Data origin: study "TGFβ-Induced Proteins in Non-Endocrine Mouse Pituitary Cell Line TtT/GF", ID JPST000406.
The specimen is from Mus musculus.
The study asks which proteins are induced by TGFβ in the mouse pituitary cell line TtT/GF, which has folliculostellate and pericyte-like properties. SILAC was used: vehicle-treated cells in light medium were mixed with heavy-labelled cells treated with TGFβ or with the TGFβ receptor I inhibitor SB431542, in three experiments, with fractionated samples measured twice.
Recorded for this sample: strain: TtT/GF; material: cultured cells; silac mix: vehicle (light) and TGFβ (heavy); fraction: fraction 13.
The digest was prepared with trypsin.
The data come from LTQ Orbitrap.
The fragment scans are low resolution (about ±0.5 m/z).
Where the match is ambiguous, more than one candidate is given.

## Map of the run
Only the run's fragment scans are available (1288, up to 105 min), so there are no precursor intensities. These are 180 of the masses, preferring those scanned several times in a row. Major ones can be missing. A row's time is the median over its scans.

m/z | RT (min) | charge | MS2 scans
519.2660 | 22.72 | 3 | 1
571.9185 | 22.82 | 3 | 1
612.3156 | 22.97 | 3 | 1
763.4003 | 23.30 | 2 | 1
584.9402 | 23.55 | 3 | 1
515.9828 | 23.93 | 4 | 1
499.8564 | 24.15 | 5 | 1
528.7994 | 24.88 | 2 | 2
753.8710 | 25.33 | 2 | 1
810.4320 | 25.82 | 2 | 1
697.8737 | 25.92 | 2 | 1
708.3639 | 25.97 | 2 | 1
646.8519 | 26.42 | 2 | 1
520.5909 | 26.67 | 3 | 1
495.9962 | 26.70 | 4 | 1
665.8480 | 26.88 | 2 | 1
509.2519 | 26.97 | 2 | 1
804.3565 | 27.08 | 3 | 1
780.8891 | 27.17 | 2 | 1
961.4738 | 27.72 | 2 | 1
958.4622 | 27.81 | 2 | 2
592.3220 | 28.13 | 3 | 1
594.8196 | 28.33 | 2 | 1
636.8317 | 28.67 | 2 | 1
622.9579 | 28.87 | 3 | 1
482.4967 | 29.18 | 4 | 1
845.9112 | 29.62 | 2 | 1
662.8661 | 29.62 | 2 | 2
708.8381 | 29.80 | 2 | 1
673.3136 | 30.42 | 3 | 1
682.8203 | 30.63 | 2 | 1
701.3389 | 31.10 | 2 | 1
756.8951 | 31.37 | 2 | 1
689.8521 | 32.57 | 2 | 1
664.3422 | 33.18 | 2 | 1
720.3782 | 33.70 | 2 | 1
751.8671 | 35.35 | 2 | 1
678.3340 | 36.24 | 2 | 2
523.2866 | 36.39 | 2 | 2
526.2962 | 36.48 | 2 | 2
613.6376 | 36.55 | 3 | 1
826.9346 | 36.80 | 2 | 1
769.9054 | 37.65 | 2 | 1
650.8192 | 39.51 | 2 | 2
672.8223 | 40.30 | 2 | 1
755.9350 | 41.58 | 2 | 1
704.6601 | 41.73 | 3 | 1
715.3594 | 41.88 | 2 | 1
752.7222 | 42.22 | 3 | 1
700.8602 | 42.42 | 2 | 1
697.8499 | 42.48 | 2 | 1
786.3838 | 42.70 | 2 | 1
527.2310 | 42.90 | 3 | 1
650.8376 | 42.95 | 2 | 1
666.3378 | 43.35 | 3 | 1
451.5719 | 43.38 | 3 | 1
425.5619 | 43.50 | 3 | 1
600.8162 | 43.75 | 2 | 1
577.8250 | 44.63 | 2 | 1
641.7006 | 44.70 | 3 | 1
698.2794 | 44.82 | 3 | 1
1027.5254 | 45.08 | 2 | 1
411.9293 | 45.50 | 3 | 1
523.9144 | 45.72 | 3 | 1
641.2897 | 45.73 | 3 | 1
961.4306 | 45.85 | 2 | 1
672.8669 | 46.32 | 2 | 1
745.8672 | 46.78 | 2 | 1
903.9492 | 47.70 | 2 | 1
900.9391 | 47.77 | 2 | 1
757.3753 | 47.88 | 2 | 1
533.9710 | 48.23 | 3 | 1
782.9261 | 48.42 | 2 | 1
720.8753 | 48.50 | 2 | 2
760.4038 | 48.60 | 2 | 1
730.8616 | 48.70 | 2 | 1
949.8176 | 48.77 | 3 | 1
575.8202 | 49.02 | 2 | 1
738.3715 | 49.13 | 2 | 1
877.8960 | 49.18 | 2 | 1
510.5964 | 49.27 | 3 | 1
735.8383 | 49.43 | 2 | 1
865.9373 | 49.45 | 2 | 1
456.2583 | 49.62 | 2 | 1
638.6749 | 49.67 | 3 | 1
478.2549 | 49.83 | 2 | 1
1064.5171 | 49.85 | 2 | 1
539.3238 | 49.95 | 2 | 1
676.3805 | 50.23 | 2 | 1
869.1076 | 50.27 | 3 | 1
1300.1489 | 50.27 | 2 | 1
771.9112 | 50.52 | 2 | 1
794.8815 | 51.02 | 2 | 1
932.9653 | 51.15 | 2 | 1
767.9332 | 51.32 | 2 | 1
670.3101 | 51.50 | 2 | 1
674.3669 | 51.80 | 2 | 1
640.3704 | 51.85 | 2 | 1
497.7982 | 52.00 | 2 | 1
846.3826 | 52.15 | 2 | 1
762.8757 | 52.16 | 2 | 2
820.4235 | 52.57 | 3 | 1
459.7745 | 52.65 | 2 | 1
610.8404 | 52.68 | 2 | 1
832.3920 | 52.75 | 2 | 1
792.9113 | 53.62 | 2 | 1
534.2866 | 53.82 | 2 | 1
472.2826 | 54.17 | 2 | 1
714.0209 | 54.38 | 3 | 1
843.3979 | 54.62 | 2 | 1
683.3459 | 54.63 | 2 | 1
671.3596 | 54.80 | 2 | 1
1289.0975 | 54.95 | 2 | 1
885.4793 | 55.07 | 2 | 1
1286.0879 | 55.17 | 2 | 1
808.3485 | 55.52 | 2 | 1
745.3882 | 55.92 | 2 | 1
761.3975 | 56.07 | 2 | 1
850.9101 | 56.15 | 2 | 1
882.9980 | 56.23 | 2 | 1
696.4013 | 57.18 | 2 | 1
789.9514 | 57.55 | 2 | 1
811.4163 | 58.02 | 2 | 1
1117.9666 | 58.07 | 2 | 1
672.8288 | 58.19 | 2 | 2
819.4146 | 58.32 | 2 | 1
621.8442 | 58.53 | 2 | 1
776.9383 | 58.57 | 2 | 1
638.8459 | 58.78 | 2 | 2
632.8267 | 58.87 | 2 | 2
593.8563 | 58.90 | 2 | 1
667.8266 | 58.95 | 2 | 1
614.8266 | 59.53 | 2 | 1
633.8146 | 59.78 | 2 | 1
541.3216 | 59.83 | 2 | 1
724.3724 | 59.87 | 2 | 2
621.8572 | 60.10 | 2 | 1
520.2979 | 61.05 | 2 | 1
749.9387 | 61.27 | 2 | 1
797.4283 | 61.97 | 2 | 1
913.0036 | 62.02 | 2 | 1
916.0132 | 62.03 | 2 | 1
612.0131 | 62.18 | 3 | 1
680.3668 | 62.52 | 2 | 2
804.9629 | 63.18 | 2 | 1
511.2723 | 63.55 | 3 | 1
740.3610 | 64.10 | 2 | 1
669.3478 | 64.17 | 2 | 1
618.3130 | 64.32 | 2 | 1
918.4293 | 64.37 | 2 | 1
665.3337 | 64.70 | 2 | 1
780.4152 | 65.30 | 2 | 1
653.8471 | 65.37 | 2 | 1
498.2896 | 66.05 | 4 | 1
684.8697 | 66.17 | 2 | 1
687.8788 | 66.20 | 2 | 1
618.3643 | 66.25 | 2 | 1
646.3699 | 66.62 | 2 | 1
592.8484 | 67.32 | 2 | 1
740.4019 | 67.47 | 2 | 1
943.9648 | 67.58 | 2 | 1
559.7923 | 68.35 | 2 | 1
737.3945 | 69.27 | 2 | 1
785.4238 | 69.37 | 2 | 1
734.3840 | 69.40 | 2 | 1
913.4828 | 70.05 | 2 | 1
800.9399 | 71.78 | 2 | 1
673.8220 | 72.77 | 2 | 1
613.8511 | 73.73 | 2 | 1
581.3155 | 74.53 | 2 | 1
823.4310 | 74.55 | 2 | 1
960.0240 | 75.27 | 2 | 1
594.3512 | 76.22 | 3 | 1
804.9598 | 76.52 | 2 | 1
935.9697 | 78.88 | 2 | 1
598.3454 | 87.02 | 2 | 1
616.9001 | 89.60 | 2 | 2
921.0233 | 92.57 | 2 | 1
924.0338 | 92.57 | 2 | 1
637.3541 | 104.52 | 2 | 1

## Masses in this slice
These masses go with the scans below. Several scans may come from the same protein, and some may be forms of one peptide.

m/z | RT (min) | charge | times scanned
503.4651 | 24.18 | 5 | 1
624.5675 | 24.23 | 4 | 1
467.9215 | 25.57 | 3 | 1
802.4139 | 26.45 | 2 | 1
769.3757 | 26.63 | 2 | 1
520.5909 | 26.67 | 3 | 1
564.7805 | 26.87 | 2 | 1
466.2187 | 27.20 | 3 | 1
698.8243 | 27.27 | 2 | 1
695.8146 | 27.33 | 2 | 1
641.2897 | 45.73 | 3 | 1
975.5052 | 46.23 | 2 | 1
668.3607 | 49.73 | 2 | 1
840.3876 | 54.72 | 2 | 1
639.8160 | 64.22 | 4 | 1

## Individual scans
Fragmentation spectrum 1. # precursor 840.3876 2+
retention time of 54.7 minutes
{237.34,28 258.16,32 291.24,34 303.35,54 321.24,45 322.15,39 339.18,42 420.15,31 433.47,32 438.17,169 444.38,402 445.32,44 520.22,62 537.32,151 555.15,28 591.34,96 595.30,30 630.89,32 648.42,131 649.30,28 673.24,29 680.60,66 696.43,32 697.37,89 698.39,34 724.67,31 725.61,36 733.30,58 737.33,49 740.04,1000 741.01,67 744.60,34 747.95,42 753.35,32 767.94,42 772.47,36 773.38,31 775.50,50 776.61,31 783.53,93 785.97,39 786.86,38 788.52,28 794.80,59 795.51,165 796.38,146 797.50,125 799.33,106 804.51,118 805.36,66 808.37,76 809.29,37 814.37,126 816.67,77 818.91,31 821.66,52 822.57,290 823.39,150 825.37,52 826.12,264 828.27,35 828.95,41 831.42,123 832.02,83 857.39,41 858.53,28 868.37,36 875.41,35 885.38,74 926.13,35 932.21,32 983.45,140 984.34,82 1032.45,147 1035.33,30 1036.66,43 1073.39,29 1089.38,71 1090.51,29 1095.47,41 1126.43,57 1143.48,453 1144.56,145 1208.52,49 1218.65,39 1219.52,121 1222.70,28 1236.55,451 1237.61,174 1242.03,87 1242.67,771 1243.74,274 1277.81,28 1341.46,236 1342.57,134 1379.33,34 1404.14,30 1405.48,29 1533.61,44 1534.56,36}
Peak assignments:
  258.16 y2-H2O+
  321.24 b3-H2O+
  339.18 b3+
  420.15 b4-H2O+
  438.17 b4+
  444.38 y4+
  445.32 y4+ M+1
  520.22 b5-NH3+
  537.32 b5+
  591.34 y5+
  648.42 y6+
  649.30 y6+ M+1
  697.37 b6+
  698.39 b6+ M+1
  737.33 b7-NH3+
  740.04 y13++
  783.53 y14++
  795.51 y7+
  831.42 p-H2O++
  868.37 b8-NH3+
  885.38 b8+
  983.45 y9+
  984.34 y9+ M+1
  1032.45 b9+
  1089.38 b10+
  1090.51 b10+ M+1
  1126.43 y10-NH3+
  1143.48 y10+
  1144.56 y10+ M+1
  1218.65 b11-H2O+
  1219.52 b11-NH3+
  1236.55 b11+
  1237.61 b11+ M+1
  1242.67 y11+
  1243.74 y11+ M+1
  1341.46 y12+
  1342.57 y12+ M+1
  1533.61 b14+
  1534.56 b14+ M+1
Peptide candidates:
1. NSHVVC(cam)GMFGFPAEK	99%
Protein: Lysyl oxidase homolog 2 (Loxl2, P58022)

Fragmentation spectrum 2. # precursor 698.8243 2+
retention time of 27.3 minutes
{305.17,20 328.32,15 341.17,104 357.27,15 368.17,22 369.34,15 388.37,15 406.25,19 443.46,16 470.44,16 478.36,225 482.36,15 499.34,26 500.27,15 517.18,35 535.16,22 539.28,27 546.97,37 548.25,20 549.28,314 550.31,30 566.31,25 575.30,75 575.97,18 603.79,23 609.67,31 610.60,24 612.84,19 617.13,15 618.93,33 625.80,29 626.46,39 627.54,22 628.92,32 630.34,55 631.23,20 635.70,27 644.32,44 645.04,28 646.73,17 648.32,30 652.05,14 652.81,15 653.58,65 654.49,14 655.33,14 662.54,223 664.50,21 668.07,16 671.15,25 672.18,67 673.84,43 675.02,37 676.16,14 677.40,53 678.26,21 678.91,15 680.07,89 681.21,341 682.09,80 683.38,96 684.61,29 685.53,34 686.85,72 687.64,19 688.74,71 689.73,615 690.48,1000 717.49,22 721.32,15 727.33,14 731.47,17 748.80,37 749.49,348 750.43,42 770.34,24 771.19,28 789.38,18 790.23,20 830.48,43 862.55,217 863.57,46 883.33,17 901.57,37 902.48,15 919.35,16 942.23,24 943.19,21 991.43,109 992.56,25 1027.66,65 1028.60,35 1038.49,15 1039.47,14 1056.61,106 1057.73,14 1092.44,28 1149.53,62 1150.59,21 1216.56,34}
Peak assignments:
  341.17 y2+
  478.36 y3+
  517.18 b5-H2O+
  535.16 b5+
  549.28 y4+
  550.31 y4+ M+1
  630.34 b6-H2O+
  631.23 b6-H2O+ M+1
  648.32 b6+
  662.54 y5+
  689.73 p-H2O++
  717.49 b7-H2O+
  749.49 y6+
  750.43 y6+ M+1
  830.48 b8-H2O+
  862.55 y7+
  863.57 y7+ M+1
  901.57 b9-H2O+
  902.48 b9-H2O+ M+1
  991.43 y8+
  992.56 y8+ M+1
  1056.61 b10+
  1057.73 b10+ M+1
  1149.53 y10+
  1150.59 y10+ M+1
  1216.56 b11+
Peptide candidates:
1. C(cam)SGTELSLAHC(cam)R(+6)	99%
Protein: Lysyl oxidase homolog 2 (Loxl2, P58022)

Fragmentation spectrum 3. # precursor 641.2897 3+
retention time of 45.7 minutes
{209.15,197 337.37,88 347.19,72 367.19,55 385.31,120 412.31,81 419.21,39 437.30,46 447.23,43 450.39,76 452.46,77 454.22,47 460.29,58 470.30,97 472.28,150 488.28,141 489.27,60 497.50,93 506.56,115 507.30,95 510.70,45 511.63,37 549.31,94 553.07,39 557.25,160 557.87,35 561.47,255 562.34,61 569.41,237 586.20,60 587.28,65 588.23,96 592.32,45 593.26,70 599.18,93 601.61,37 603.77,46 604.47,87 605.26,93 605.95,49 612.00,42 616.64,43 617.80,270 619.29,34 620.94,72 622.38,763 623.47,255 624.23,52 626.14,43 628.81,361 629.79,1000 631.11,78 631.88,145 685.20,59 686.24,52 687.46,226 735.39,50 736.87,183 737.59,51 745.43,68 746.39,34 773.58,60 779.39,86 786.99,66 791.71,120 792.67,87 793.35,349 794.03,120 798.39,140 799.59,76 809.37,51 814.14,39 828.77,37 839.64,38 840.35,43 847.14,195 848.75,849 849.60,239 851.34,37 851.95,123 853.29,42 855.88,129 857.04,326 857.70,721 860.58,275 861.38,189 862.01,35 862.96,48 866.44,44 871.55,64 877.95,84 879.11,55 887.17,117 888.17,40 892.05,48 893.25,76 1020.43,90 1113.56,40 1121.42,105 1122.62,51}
Peak assignments:
  209.15 b2+
  450.39 b4+
  549.31 b5+
  557.25 y8++
  593.26 y4+
  617.80 y14+++
  687.46 y10++
  745.43 b12++
  779.39 y5+
  793.35 y12++
  809.37 b7+
  857.70 y13++
  866.44 b8+
  871.55 b14++
  893.25 y6+
  1113.56 y8+
Peptide candidates:
1. AHQLVMEGYNWC(cam)HDR(+6)	99%
Protein: Serine/threonine-protein phosphatase 2A catalytic subunit alpha isoform (Ppp2ca, P63330) (or a close relative)

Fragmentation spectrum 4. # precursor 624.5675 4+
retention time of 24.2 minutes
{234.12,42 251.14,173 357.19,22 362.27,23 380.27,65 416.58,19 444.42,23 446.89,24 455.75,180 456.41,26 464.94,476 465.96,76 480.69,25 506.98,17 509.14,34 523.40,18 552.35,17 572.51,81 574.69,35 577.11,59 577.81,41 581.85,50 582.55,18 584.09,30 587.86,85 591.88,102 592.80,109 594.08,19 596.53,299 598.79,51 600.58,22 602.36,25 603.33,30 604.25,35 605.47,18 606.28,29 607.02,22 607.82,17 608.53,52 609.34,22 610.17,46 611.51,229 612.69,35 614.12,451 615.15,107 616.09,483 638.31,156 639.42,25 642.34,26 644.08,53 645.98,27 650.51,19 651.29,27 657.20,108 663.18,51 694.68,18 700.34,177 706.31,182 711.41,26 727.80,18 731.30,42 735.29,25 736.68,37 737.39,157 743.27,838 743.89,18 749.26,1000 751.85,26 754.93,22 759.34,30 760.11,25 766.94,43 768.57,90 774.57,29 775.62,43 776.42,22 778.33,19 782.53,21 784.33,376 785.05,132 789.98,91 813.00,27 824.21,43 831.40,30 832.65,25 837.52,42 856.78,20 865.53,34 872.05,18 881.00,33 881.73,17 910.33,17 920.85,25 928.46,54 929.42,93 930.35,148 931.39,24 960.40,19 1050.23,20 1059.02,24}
Peak assignments:
  234.12 y2+
  251.14 b2+
  380.27 b3+
  444.42 y4+
  464.94 y9++
  509.14 b4+
  572.51 y5+
  587.86 y16+++
  638.31 b5+
  639.42 b5+ M+1
  645.98 y12++
  706.31 y19+++
  735.29 b6+
  743.27 y20-H2O+++
  749.26 y20+++
  768.57 y14++
  774.57 y7+
  784.33 b13++
  831.40 y8+
  881.00 y16++
  928.46 y9+
  929.42 y17++
Peptide candidates:
1. LHEEEPPQNMKPHPGSDKPLSK	99%
Protein: Eukaryotic translation initiation factor 2A (Eif2a, Q8BJW6)

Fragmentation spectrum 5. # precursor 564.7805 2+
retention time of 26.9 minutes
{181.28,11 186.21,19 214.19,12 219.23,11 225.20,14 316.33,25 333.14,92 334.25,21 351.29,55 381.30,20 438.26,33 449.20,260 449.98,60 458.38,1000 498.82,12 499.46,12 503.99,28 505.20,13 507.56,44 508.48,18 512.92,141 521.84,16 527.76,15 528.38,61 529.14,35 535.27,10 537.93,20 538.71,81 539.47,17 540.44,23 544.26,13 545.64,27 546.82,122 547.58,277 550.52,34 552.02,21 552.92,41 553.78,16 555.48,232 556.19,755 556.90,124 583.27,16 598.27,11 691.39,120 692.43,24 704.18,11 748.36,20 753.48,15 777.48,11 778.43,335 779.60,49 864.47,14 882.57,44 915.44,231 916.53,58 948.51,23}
Peak assignments:
  333.14 b3-H2O+
  351.29 b3+
  381.30 y3+
  438.26 b4+
  449.20 y7-H2O++
  458.38 y7++
  528.38 y4+
  556.19 p-H2O++
  691.39 y5+
  692.43 y5+ M+1
  778.43 y6+
  779.60 y6+ M+1
  915.44 y7+
  916.53 y7+ M+1
  948.51 b8+
Peptide candidates:
1. NVHSYFAER(+6)	99%
Protein: Annexin A8 (Anxa8, O35640)

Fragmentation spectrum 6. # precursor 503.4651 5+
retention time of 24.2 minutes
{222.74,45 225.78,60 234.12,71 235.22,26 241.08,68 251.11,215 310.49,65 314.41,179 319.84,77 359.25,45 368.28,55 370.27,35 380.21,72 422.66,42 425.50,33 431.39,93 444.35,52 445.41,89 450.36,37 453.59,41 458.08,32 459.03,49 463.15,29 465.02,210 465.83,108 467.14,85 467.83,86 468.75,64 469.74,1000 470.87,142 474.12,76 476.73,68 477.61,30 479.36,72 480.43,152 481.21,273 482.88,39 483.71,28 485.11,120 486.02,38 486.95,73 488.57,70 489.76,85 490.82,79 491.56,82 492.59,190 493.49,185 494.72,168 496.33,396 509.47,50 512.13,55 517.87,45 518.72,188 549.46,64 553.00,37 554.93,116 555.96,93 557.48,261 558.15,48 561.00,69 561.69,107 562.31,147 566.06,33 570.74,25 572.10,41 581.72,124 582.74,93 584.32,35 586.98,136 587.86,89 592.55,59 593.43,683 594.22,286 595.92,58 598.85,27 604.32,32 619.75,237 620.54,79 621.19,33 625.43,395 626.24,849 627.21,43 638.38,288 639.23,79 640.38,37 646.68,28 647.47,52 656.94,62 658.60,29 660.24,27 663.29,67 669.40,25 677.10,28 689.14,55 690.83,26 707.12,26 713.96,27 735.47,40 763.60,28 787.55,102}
Compared with scan 4, this peptide measures about 18.05 Da heavier. The peaks in common include scan 4's b2+, b3+ and b5+.
Peak assignments:
  251.11 b2+
  380.21 b3+
  450.36 y4+
  584.32 y5+
  626.24 y17+++
  638.38 b5+
  639.23 b5+ M+1
  787.55 b13++
Peptide candidates:
1. LHEEEPPQNMK(+6)PHPGSDK(+6)PLSK(+6)	99%
Protein: Eukaryotic translation initiation factor 2A (Eif2a, Q8BJW6)

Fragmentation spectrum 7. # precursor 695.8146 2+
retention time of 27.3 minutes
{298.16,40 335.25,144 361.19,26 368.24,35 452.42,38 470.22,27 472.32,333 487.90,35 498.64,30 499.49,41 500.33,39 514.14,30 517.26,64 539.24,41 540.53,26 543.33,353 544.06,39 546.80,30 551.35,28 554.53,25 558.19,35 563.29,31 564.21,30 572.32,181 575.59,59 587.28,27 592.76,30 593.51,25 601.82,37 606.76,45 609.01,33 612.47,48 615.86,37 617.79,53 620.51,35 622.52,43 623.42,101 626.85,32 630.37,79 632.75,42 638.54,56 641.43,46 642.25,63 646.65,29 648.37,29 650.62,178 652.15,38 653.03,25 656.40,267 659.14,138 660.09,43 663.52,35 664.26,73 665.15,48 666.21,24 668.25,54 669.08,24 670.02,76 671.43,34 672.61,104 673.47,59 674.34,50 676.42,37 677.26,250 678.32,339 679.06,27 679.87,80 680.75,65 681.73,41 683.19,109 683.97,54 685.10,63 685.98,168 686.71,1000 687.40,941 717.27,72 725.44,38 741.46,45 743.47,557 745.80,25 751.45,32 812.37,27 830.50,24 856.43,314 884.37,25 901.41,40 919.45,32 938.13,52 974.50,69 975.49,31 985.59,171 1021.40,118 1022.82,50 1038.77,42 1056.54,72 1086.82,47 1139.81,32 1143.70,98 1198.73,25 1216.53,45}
Compared with scan 2, the neutral mass is about 6.02 Da lighter. The peaks in common include that scan's b6+, b10+ and b11+. Shifted by that mass: scan 2's y2+ to 335.25, y3+ to 472.32, y4+ to 543.33, y5+ to 656.40, y6+ to 743.47.
Peak assignments:
  335.25 y2+
  472.32 y3+
  517.26 b5-H2O+
  543.33 y4+
  572.32 y10++
  630.37 b6-H2O+
  648.37 b6+
  656.40 y5+
  686.71 p-H2O++
  725.44 y6-H2O+
  743.47 y6+
  830.50 b8-H2O+
  856.43 y7+
  919.45 b9+
  985.59 y8+
  1056.54 b10+
  1143.70 y10+
  1216.53 b11+
Peptide candidates:
1. C(cam)SGTELSLAHC(cam)R	99%
Protein: Lysyl oxidase homolog 2 (Loxl2, P58022)

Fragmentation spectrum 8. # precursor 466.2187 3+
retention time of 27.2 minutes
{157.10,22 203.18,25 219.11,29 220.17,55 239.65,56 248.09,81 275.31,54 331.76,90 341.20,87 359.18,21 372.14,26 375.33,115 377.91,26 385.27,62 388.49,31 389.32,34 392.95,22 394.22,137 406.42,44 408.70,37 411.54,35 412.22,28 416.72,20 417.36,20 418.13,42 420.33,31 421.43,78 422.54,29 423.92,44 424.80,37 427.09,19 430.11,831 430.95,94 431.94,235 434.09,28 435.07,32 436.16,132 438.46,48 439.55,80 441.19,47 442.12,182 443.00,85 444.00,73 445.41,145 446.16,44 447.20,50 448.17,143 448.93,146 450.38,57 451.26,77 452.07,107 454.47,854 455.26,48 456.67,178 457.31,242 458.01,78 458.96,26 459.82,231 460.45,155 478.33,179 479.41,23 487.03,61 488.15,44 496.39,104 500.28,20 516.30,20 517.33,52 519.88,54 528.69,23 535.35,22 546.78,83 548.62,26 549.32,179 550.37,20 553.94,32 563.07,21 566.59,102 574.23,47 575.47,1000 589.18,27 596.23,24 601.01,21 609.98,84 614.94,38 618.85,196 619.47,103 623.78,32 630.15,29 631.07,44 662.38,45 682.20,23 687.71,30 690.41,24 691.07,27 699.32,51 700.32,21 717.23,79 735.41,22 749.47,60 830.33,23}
The same neutral mass as scan 2, in a different charge state and at about the same time. Recurring here: that scan's b5+, y2+, y3+, y4+, y5+ and y6+.
Peak assignments:
  248.09 b2+
  341.20 y2+
  375.33 y6++
  431.94 y7++
  478.33 y3+
  479.41 y3+ M+1
  496.39 y8++
  535.35 b5+
  546.78 y9++
  549.32 y4+
  550.37 y4+ M+1
  575.47 y10++
  609.98 y11-H2O++
  618.85 y11++
  662.38 y5+
  735.41 b7+
  749.47 y6+
Peptide candidates:
1. C(cam)SGTELSLAHC(cam)R(+6)	99%
Protein: Lysyl oxidase homolog 2 (Loxl2, P58022)

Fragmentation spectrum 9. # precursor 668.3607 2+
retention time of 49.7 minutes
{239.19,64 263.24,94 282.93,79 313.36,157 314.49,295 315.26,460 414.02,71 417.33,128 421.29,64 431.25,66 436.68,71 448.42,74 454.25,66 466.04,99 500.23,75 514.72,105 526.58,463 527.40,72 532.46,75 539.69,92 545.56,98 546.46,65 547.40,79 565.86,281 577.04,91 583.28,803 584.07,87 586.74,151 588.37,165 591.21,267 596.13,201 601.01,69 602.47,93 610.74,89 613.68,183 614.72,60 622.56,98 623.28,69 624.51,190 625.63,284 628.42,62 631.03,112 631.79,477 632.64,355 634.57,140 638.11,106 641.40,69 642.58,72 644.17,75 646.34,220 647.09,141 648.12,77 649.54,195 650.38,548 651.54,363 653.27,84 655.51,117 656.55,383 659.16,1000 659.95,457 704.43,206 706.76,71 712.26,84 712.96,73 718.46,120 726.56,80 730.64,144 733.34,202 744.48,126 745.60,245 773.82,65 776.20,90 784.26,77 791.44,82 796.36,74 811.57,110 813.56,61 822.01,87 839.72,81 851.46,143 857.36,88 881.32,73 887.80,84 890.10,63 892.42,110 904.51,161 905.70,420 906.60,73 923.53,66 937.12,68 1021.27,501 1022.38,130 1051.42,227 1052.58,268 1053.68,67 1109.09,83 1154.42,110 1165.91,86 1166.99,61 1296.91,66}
Peak assignments:
  315.26 y2+
  431.25 b4+
  526.58 y8++
  545.56 y4+
  583.28 y9++
  591.21 b5+
  659.16 p-H2O++
  704.43 b6+
  745.60 y6+
  791.44 b7+
  905.70 y7+
  1021.27 b9+
  1022.38 b9+ M+1
  1052.58 y8+
  1053.68 y8+ M+1
Peptide candidates:
1. AVLFC(cam)LSDDK(+6)R(+6)	99%
Protein: Cofilin-2 (Cfl2, P45591)

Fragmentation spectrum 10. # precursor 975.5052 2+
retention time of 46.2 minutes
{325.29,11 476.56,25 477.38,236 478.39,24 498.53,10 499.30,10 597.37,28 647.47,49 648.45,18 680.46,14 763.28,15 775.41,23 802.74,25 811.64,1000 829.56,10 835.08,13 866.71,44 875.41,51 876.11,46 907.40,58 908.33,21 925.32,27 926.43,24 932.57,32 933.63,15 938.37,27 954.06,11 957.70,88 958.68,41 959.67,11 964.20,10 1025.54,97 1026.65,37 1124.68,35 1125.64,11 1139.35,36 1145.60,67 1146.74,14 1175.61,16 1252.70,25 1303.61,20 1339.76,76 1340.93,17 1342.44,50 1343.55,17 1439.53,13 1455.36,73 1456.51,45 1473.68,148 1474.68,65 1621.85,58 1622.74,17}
Peak assignments:
  477.38 y4+
  478.39 y4+ M+1
  647.47 y6+
  648.45 y6+ M+1
  775.41 y7+
  811.64 y15++
  875.41 y16++
  907.40 b9-H2O+
  925.32 b9+
  1025.54 y9+
  1026.65 y9+ M+1
  1124.68 y10+
  1125.64 y10+ M+1
  1175.61 b11+
  1252.70 y11+
  1303.61 b12+
  1339.76 y12+
  1340.93 y12+ M+1
  1473.68 b14+
  1474.68 b14+ M+1
  1621.85 y15+
  1622.74 y15+ M+1
Peptide candidates:
1. EAQPGQSQVSYQGLPVQK(+6)	99%
Protein: Latent-transforming growth factor beta-binding protein 1 (Ltbp1, Q8CG19)

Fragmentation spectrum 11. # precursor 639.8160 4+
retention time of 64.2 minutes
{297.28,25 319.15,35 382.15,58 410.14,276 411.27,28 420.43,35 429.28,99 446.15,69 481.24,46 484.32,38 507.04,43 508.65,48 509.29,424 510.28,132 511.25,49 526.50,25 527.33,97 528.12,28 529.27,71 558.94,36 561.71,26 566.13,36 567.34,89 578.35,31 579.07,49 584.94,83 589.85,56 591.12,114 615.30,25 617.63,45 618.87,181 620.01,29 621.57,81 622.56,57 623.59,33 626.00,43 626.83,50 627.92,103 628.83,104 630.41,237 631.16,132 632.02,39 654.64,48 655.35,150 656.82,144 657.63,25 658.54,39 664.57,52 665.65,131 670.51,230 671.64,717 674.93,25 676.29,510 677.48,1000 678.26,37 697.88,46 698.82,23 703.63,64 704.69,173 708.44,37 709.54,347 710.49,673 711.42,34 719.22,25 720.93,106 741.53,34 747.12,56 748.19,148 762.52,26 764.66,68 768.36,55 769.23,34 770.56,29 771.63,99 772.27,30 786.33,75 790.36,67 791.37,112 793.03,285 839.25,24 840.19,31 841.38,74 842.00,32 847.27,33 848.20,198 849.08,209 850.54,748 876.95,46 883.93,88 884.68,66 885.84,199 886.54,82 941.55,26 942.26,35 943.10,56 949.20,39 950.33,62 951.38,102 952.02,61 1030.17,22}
Peak assignments:
  410.14 b4-H2O+
  509.29 b5-H2O+
  510.28 b5-H2O+ M+1
  527.33 b5+
  567.34 y16+++
  591.12 y17+++
  621.57 y11++
  655.35 b6+
  656.82 y12++
  677.48 y19+++
  710.49 y20+++
  720.93 y13++
  748.19 y21+++
  786.33 b7+
  793.03 y15++
  850.54 y16++
  885.84 y17++
  951.38 y18++
Peptide candidates:
1. ENALVQMADGSQAQLAMSHLNGHK(+6)	99%
Protein: Polypyrimidine tract-binding protein 1 (Ptbp1, P17225)

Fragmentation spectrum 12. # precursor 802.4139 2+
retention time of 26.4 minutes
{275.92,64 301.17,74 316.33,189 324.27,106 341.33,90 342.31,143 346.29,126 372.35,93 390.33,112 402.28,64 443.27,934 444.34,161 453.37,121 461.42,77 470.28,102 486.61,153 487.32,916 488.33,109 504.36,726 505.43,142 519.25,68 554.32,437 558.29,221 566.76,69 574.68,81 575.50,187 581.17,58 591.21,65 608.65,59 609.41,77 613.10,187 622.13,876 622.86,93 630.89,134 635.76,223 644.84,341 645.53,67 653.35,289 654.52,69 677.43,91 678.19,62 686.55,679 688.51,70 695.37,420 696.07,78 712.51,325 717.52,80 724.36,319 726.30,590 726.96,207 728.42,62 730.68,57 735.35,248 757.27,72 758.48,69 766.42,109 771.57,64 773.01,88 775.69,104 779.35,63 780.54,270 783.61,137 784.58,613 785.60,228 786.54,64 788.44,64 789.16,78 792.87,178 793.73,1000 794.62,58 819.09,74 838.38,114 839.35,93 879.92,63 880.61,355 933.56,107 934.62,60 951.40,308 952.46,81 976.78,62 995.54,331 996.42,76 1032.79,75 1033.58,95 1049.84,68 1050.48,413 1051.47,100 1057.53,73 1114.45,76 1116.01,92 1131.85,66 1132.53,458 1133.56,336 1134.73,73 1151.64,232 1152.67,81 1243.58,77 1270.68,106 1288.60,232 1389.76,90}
Peak assignments:
  316.33 y2+ or a3+
  453.37 y3+
  554.32 y4+
  566.76 y9++
  591.21 b5-H2O+
  609.41 b5+
  630.89 y10++
  644.84 b11++
  653.35 y5+
  654.52 y5+ M+1
  695.37 y11++
  724.36 b6+
  726.30 b12++
  766.42 y6+
  793.73 p-H2O++
  838.38 b7+
  880.61 y7+
  951.40 b8+
  952.46 b8+ M+1
  995.54 y8+
  996.42 y8+ M+1
  1033.58 b9-NH3+
  1050.48 b9+
  1051.47 b9+ M+1
  1132.53 y9+
  1133.56 y9+ M+1
  1151.64 b10+
  1152.67 b10+ M+1
  1243.58 y10-NH3+
  1270.68 b11-H2O+
  1288.60 b11+
  1389.76 y11+
Peptide candidates:
1. TLEQHDNIVTHYK(+6)	99%
Protein: General vesicular transport factor p115 (Uso1, Q9Z1Z0)

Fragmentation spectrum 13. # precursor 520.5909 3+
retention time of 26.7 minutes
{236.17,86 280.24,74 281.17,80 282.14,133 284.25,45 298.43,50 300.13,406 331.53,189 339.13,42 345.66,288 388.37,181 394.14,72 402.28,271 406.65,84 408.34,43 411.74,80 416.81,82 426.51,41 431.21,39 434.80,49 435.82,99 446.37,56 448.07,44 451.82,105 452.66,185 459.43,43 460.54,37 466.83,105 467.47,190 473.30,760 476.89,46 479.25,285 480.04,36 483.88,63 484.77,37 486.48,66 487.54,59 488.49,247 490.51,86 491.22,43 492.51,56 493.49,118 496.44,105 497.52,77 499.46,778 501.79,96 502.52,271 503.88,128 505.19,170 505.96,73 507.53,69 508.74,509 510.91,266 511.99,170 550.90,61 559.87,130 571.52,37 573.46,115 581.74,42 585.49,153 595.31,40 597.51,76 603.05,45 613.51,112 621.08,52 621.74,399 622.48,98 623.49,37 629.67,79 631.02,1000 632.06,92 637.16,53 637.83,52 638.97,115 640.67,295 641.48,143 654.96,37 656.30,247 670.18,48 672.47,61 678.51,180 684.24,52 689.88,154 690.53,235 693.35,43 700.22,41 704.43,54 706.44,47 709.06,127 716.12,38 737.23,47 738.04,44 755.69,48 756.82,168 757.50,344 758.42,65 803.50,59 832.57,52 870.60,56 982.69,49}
Peak assignments:
  280.24 b3+
  282.14 y2-H2O+
  300.13 y2+
  345.66 b7++
  402.28 b8++
  435.82 y8++
  452.66 b9++
  473.30 y13+++
  488.49 b10++
  573.46 b12++
  621.74 b13-H2O++
  631.02 b13++
  640.67 y12++
  656.30 y6+
  757.50 y7+
  758.42 y7+ M+1
Peptide candidates:
1. AAHSEGHITAGLDM(ox)K(+6)	99%
Protein: T-complex protein 1 subunit beta (Cct2, P80314)

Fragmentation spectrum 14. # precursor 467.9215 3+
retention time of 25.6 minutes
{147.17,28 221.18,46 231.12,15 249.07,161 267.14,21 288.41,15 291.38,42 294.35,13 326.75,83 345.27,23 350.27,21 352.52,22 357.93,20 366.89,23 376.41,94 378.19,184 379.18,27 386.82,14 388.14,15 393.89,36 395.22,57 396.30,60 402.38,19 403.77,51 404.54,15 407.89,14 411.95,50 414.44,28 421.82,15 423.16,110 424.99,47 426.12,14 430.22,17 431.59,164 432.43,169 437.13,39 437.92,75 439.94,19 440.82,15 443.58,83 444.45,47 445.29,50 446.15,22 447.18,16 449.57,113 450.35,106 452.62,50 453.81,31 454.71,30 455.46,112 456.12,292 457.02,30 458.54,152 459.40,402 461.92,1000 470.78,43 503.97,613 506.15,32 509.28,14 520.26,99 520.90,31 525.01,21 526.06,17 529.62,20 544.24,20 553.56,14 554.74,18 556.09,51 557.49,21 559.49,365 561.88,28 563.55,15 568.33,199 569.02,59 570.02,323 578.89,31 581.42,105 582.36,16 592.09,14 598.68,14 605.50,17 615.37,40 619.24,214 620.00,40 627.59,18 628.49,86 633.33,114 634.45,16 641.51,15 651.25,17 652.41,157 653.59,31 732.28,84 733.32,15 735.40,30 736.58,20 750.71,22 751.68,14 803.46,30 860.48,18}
Peak assignments:
  147.17 y1+
  249.07 b2-H2O+
  267.14 b2+
  345.27 y3+
  376.41 y7++
  378.19 b3-H2O+
  379.18 b3-H2O+ M+1
  396.30 b3+
  455.46 y9++
  461.92 p-H2O+++
  503.97 y10++
  520.26 b10-H2O++
  559.49 y11-H2O++
  568.33 y11++
  570.02 b11-H2O++
  578.89 b11++
  581.42 y5+
  582.36 y5+ M+1
  619.24 b12-H2O++
  628.49 b12++
  633.33 b6-H2O+
  634.45 b6-H2O+ M+1
  652.41 y6+
  653.59 y6+ M+1
  732.28 b7-H2O+
  733.32 b7-H2O+ M+1
Peptide candidates:
1. EHEPSAVAHVVVK	99%
Protein: FAT atypical cadherin 1 (Fat1, A0A1L1SQU7)

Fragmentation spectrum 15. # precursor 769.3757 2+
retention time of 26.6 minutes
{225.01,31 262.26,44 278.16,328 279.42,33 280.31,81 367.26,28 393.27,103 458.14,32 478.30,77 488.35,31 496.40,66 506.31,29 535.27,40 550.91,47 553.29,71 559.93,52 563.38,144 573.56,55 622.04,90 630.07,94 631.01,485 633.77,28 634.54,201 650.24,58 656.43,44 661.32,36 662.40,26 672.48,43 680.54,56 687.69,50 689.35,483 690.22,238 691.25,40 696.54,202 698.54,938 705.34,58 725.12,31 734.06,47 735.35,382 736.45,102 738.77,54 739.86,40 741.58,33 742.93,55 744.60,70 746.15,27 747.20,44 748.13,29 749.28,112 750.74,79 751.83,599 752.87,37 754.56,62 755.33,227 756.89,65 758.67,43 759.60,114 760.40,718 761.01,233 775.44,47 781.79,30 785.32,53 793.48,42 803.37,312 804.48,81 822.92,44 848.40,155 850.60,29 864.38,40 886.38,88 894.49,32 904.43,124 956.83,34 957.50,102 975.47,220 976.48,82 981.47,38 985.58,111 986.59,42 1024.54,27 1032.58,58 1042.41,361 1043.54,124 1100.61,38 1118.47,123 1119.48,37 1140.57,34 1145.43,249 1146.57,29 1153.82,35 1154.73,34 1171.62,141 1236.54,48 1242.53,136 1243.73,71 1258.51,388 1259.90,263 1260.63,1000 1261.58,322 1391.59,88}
Relative to scan 13, this peptide measures about 22.01 Da lighter. Shared peaks include that scan's b3+ and b13++. Moved by the same mass, divided by the ion's charge: scan 13's y2+ to 278.16, y6+ to 634.54, y7+ to 735.35, y12++ to 630.07.
Peak assignments:
  262.26 b3-H2O+
  278.16 y2+
  280.31 b3+
  367.26 b4+
  393.27 y3+
  478.30 b5-H2O+
  496.40 b5+
  506.31 y4+
  535.27 b6-H2O+
  553.29 b6+
  563.38 y5+
  630.07 y12++
  631.01 b13++
  634.54 y6+
  696.54 b14++
  698.54 y13++
  735.35 y7+
  736.45 y7+ M+1
  760.40 p-H2O++
  785.32 b8-H2O+
  803.37 b8+
  804.48 b8+ M+1
  848.40 y8+
  886.38 b9-H2O+
  904.43 b9+
  957.50 b10-H2O+
  975.47 b10+
  976.48 b10+ M+1
  985.58 y9+
  986.59 y9+ M+1
  1024.54 y10-H2O+
  1032.58 b11+
  1042.41 y10+
  1043.54 y10+ M+1
  1145.43 b12+
  1146.57 b12+ M+1
  1171.62 y11+
  1242.53 b13-H2O+
  1243.73 b13-H2O+ M+1
  1258.51 y12+
  1260.63 b13+
  1261.58 b13+ M+1
  1391.59 b14+
Peptide candidates:
1. AAHSEGHITAGLDMK	99%
Protein: T-complex protein 1 subunit beta (Cct2, P80314)

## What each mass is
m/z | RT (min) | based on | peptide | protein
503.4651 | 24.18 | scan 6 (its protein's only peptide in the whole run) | LHEEEPPQNMK(+6)PHPGSDK(+6)PLSK(+6) | Eif2a (rests on one peptide)
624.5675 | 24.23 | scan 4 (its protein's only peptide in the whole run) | LHEEEPPQNMKPHPGSDKPLSK | Eif2a (rests on one peptide)
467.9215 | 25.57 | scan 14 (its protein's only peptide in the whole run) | EHEPSAVAHVVVK | Fat1 (rests on one peptide)
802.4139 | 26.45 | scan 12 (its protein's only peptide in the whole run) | TLEQHDNIVTHYK(+6) | Uso1 (rests on one peptide)
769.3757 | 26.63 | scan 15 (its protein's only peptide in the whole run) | AAHSEGHITAGLDMK | Cct2 (rests on one peptide)
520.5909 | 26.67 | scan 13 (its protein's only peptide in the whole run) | AAHSEGHITAGLDM(ox)K(+6) | Cct2 (rests on one peptide)
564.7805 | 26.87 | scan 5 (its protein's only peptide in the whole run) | NVHSYFAER(+6) | Anxa8 (rests on one peptide)
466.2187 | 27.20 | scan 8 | C(cam)SGTELSLAHC(cam)R(+6) | Loxl2
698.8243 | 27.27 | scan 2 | C(cam)SGTELSLAHC(cam)R(+6) | Loxl2
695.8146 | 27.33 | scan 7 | C(cam)SGTELSLAHC(cam)R | Loxl2
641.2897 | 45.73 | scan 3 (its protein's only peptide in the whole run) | AHQLVMEGYNWC(cam)HDR(+6) | Ppp2ca (or a close relative) (rests on one peptide)
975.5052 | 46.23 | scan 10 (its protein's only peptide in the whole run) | EAQPGQSQVSYQGLPVQK(+6) | Ltbp1 (rests on one peptide)
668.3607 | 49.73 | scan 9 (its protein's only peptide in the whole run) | AVLFC(cam)LSDDK(+6)R(+6) | Cfl2 (rests on one peptide)
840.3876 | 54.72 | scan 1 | NSHVVC(cam)GMFGFPAEK | Loxl2
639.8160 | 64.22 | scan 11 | ENALVQMADGSQAQLAMSHLNGHK(+6) | Ptbp1

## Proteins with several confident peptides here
- Scans 1, 2, 7 and 8: 2 peptides of Lysyl oxidase homolog 2 (Loxl2, P58022). These scans cover residues 229-243 and 514-525 of its 776 residues.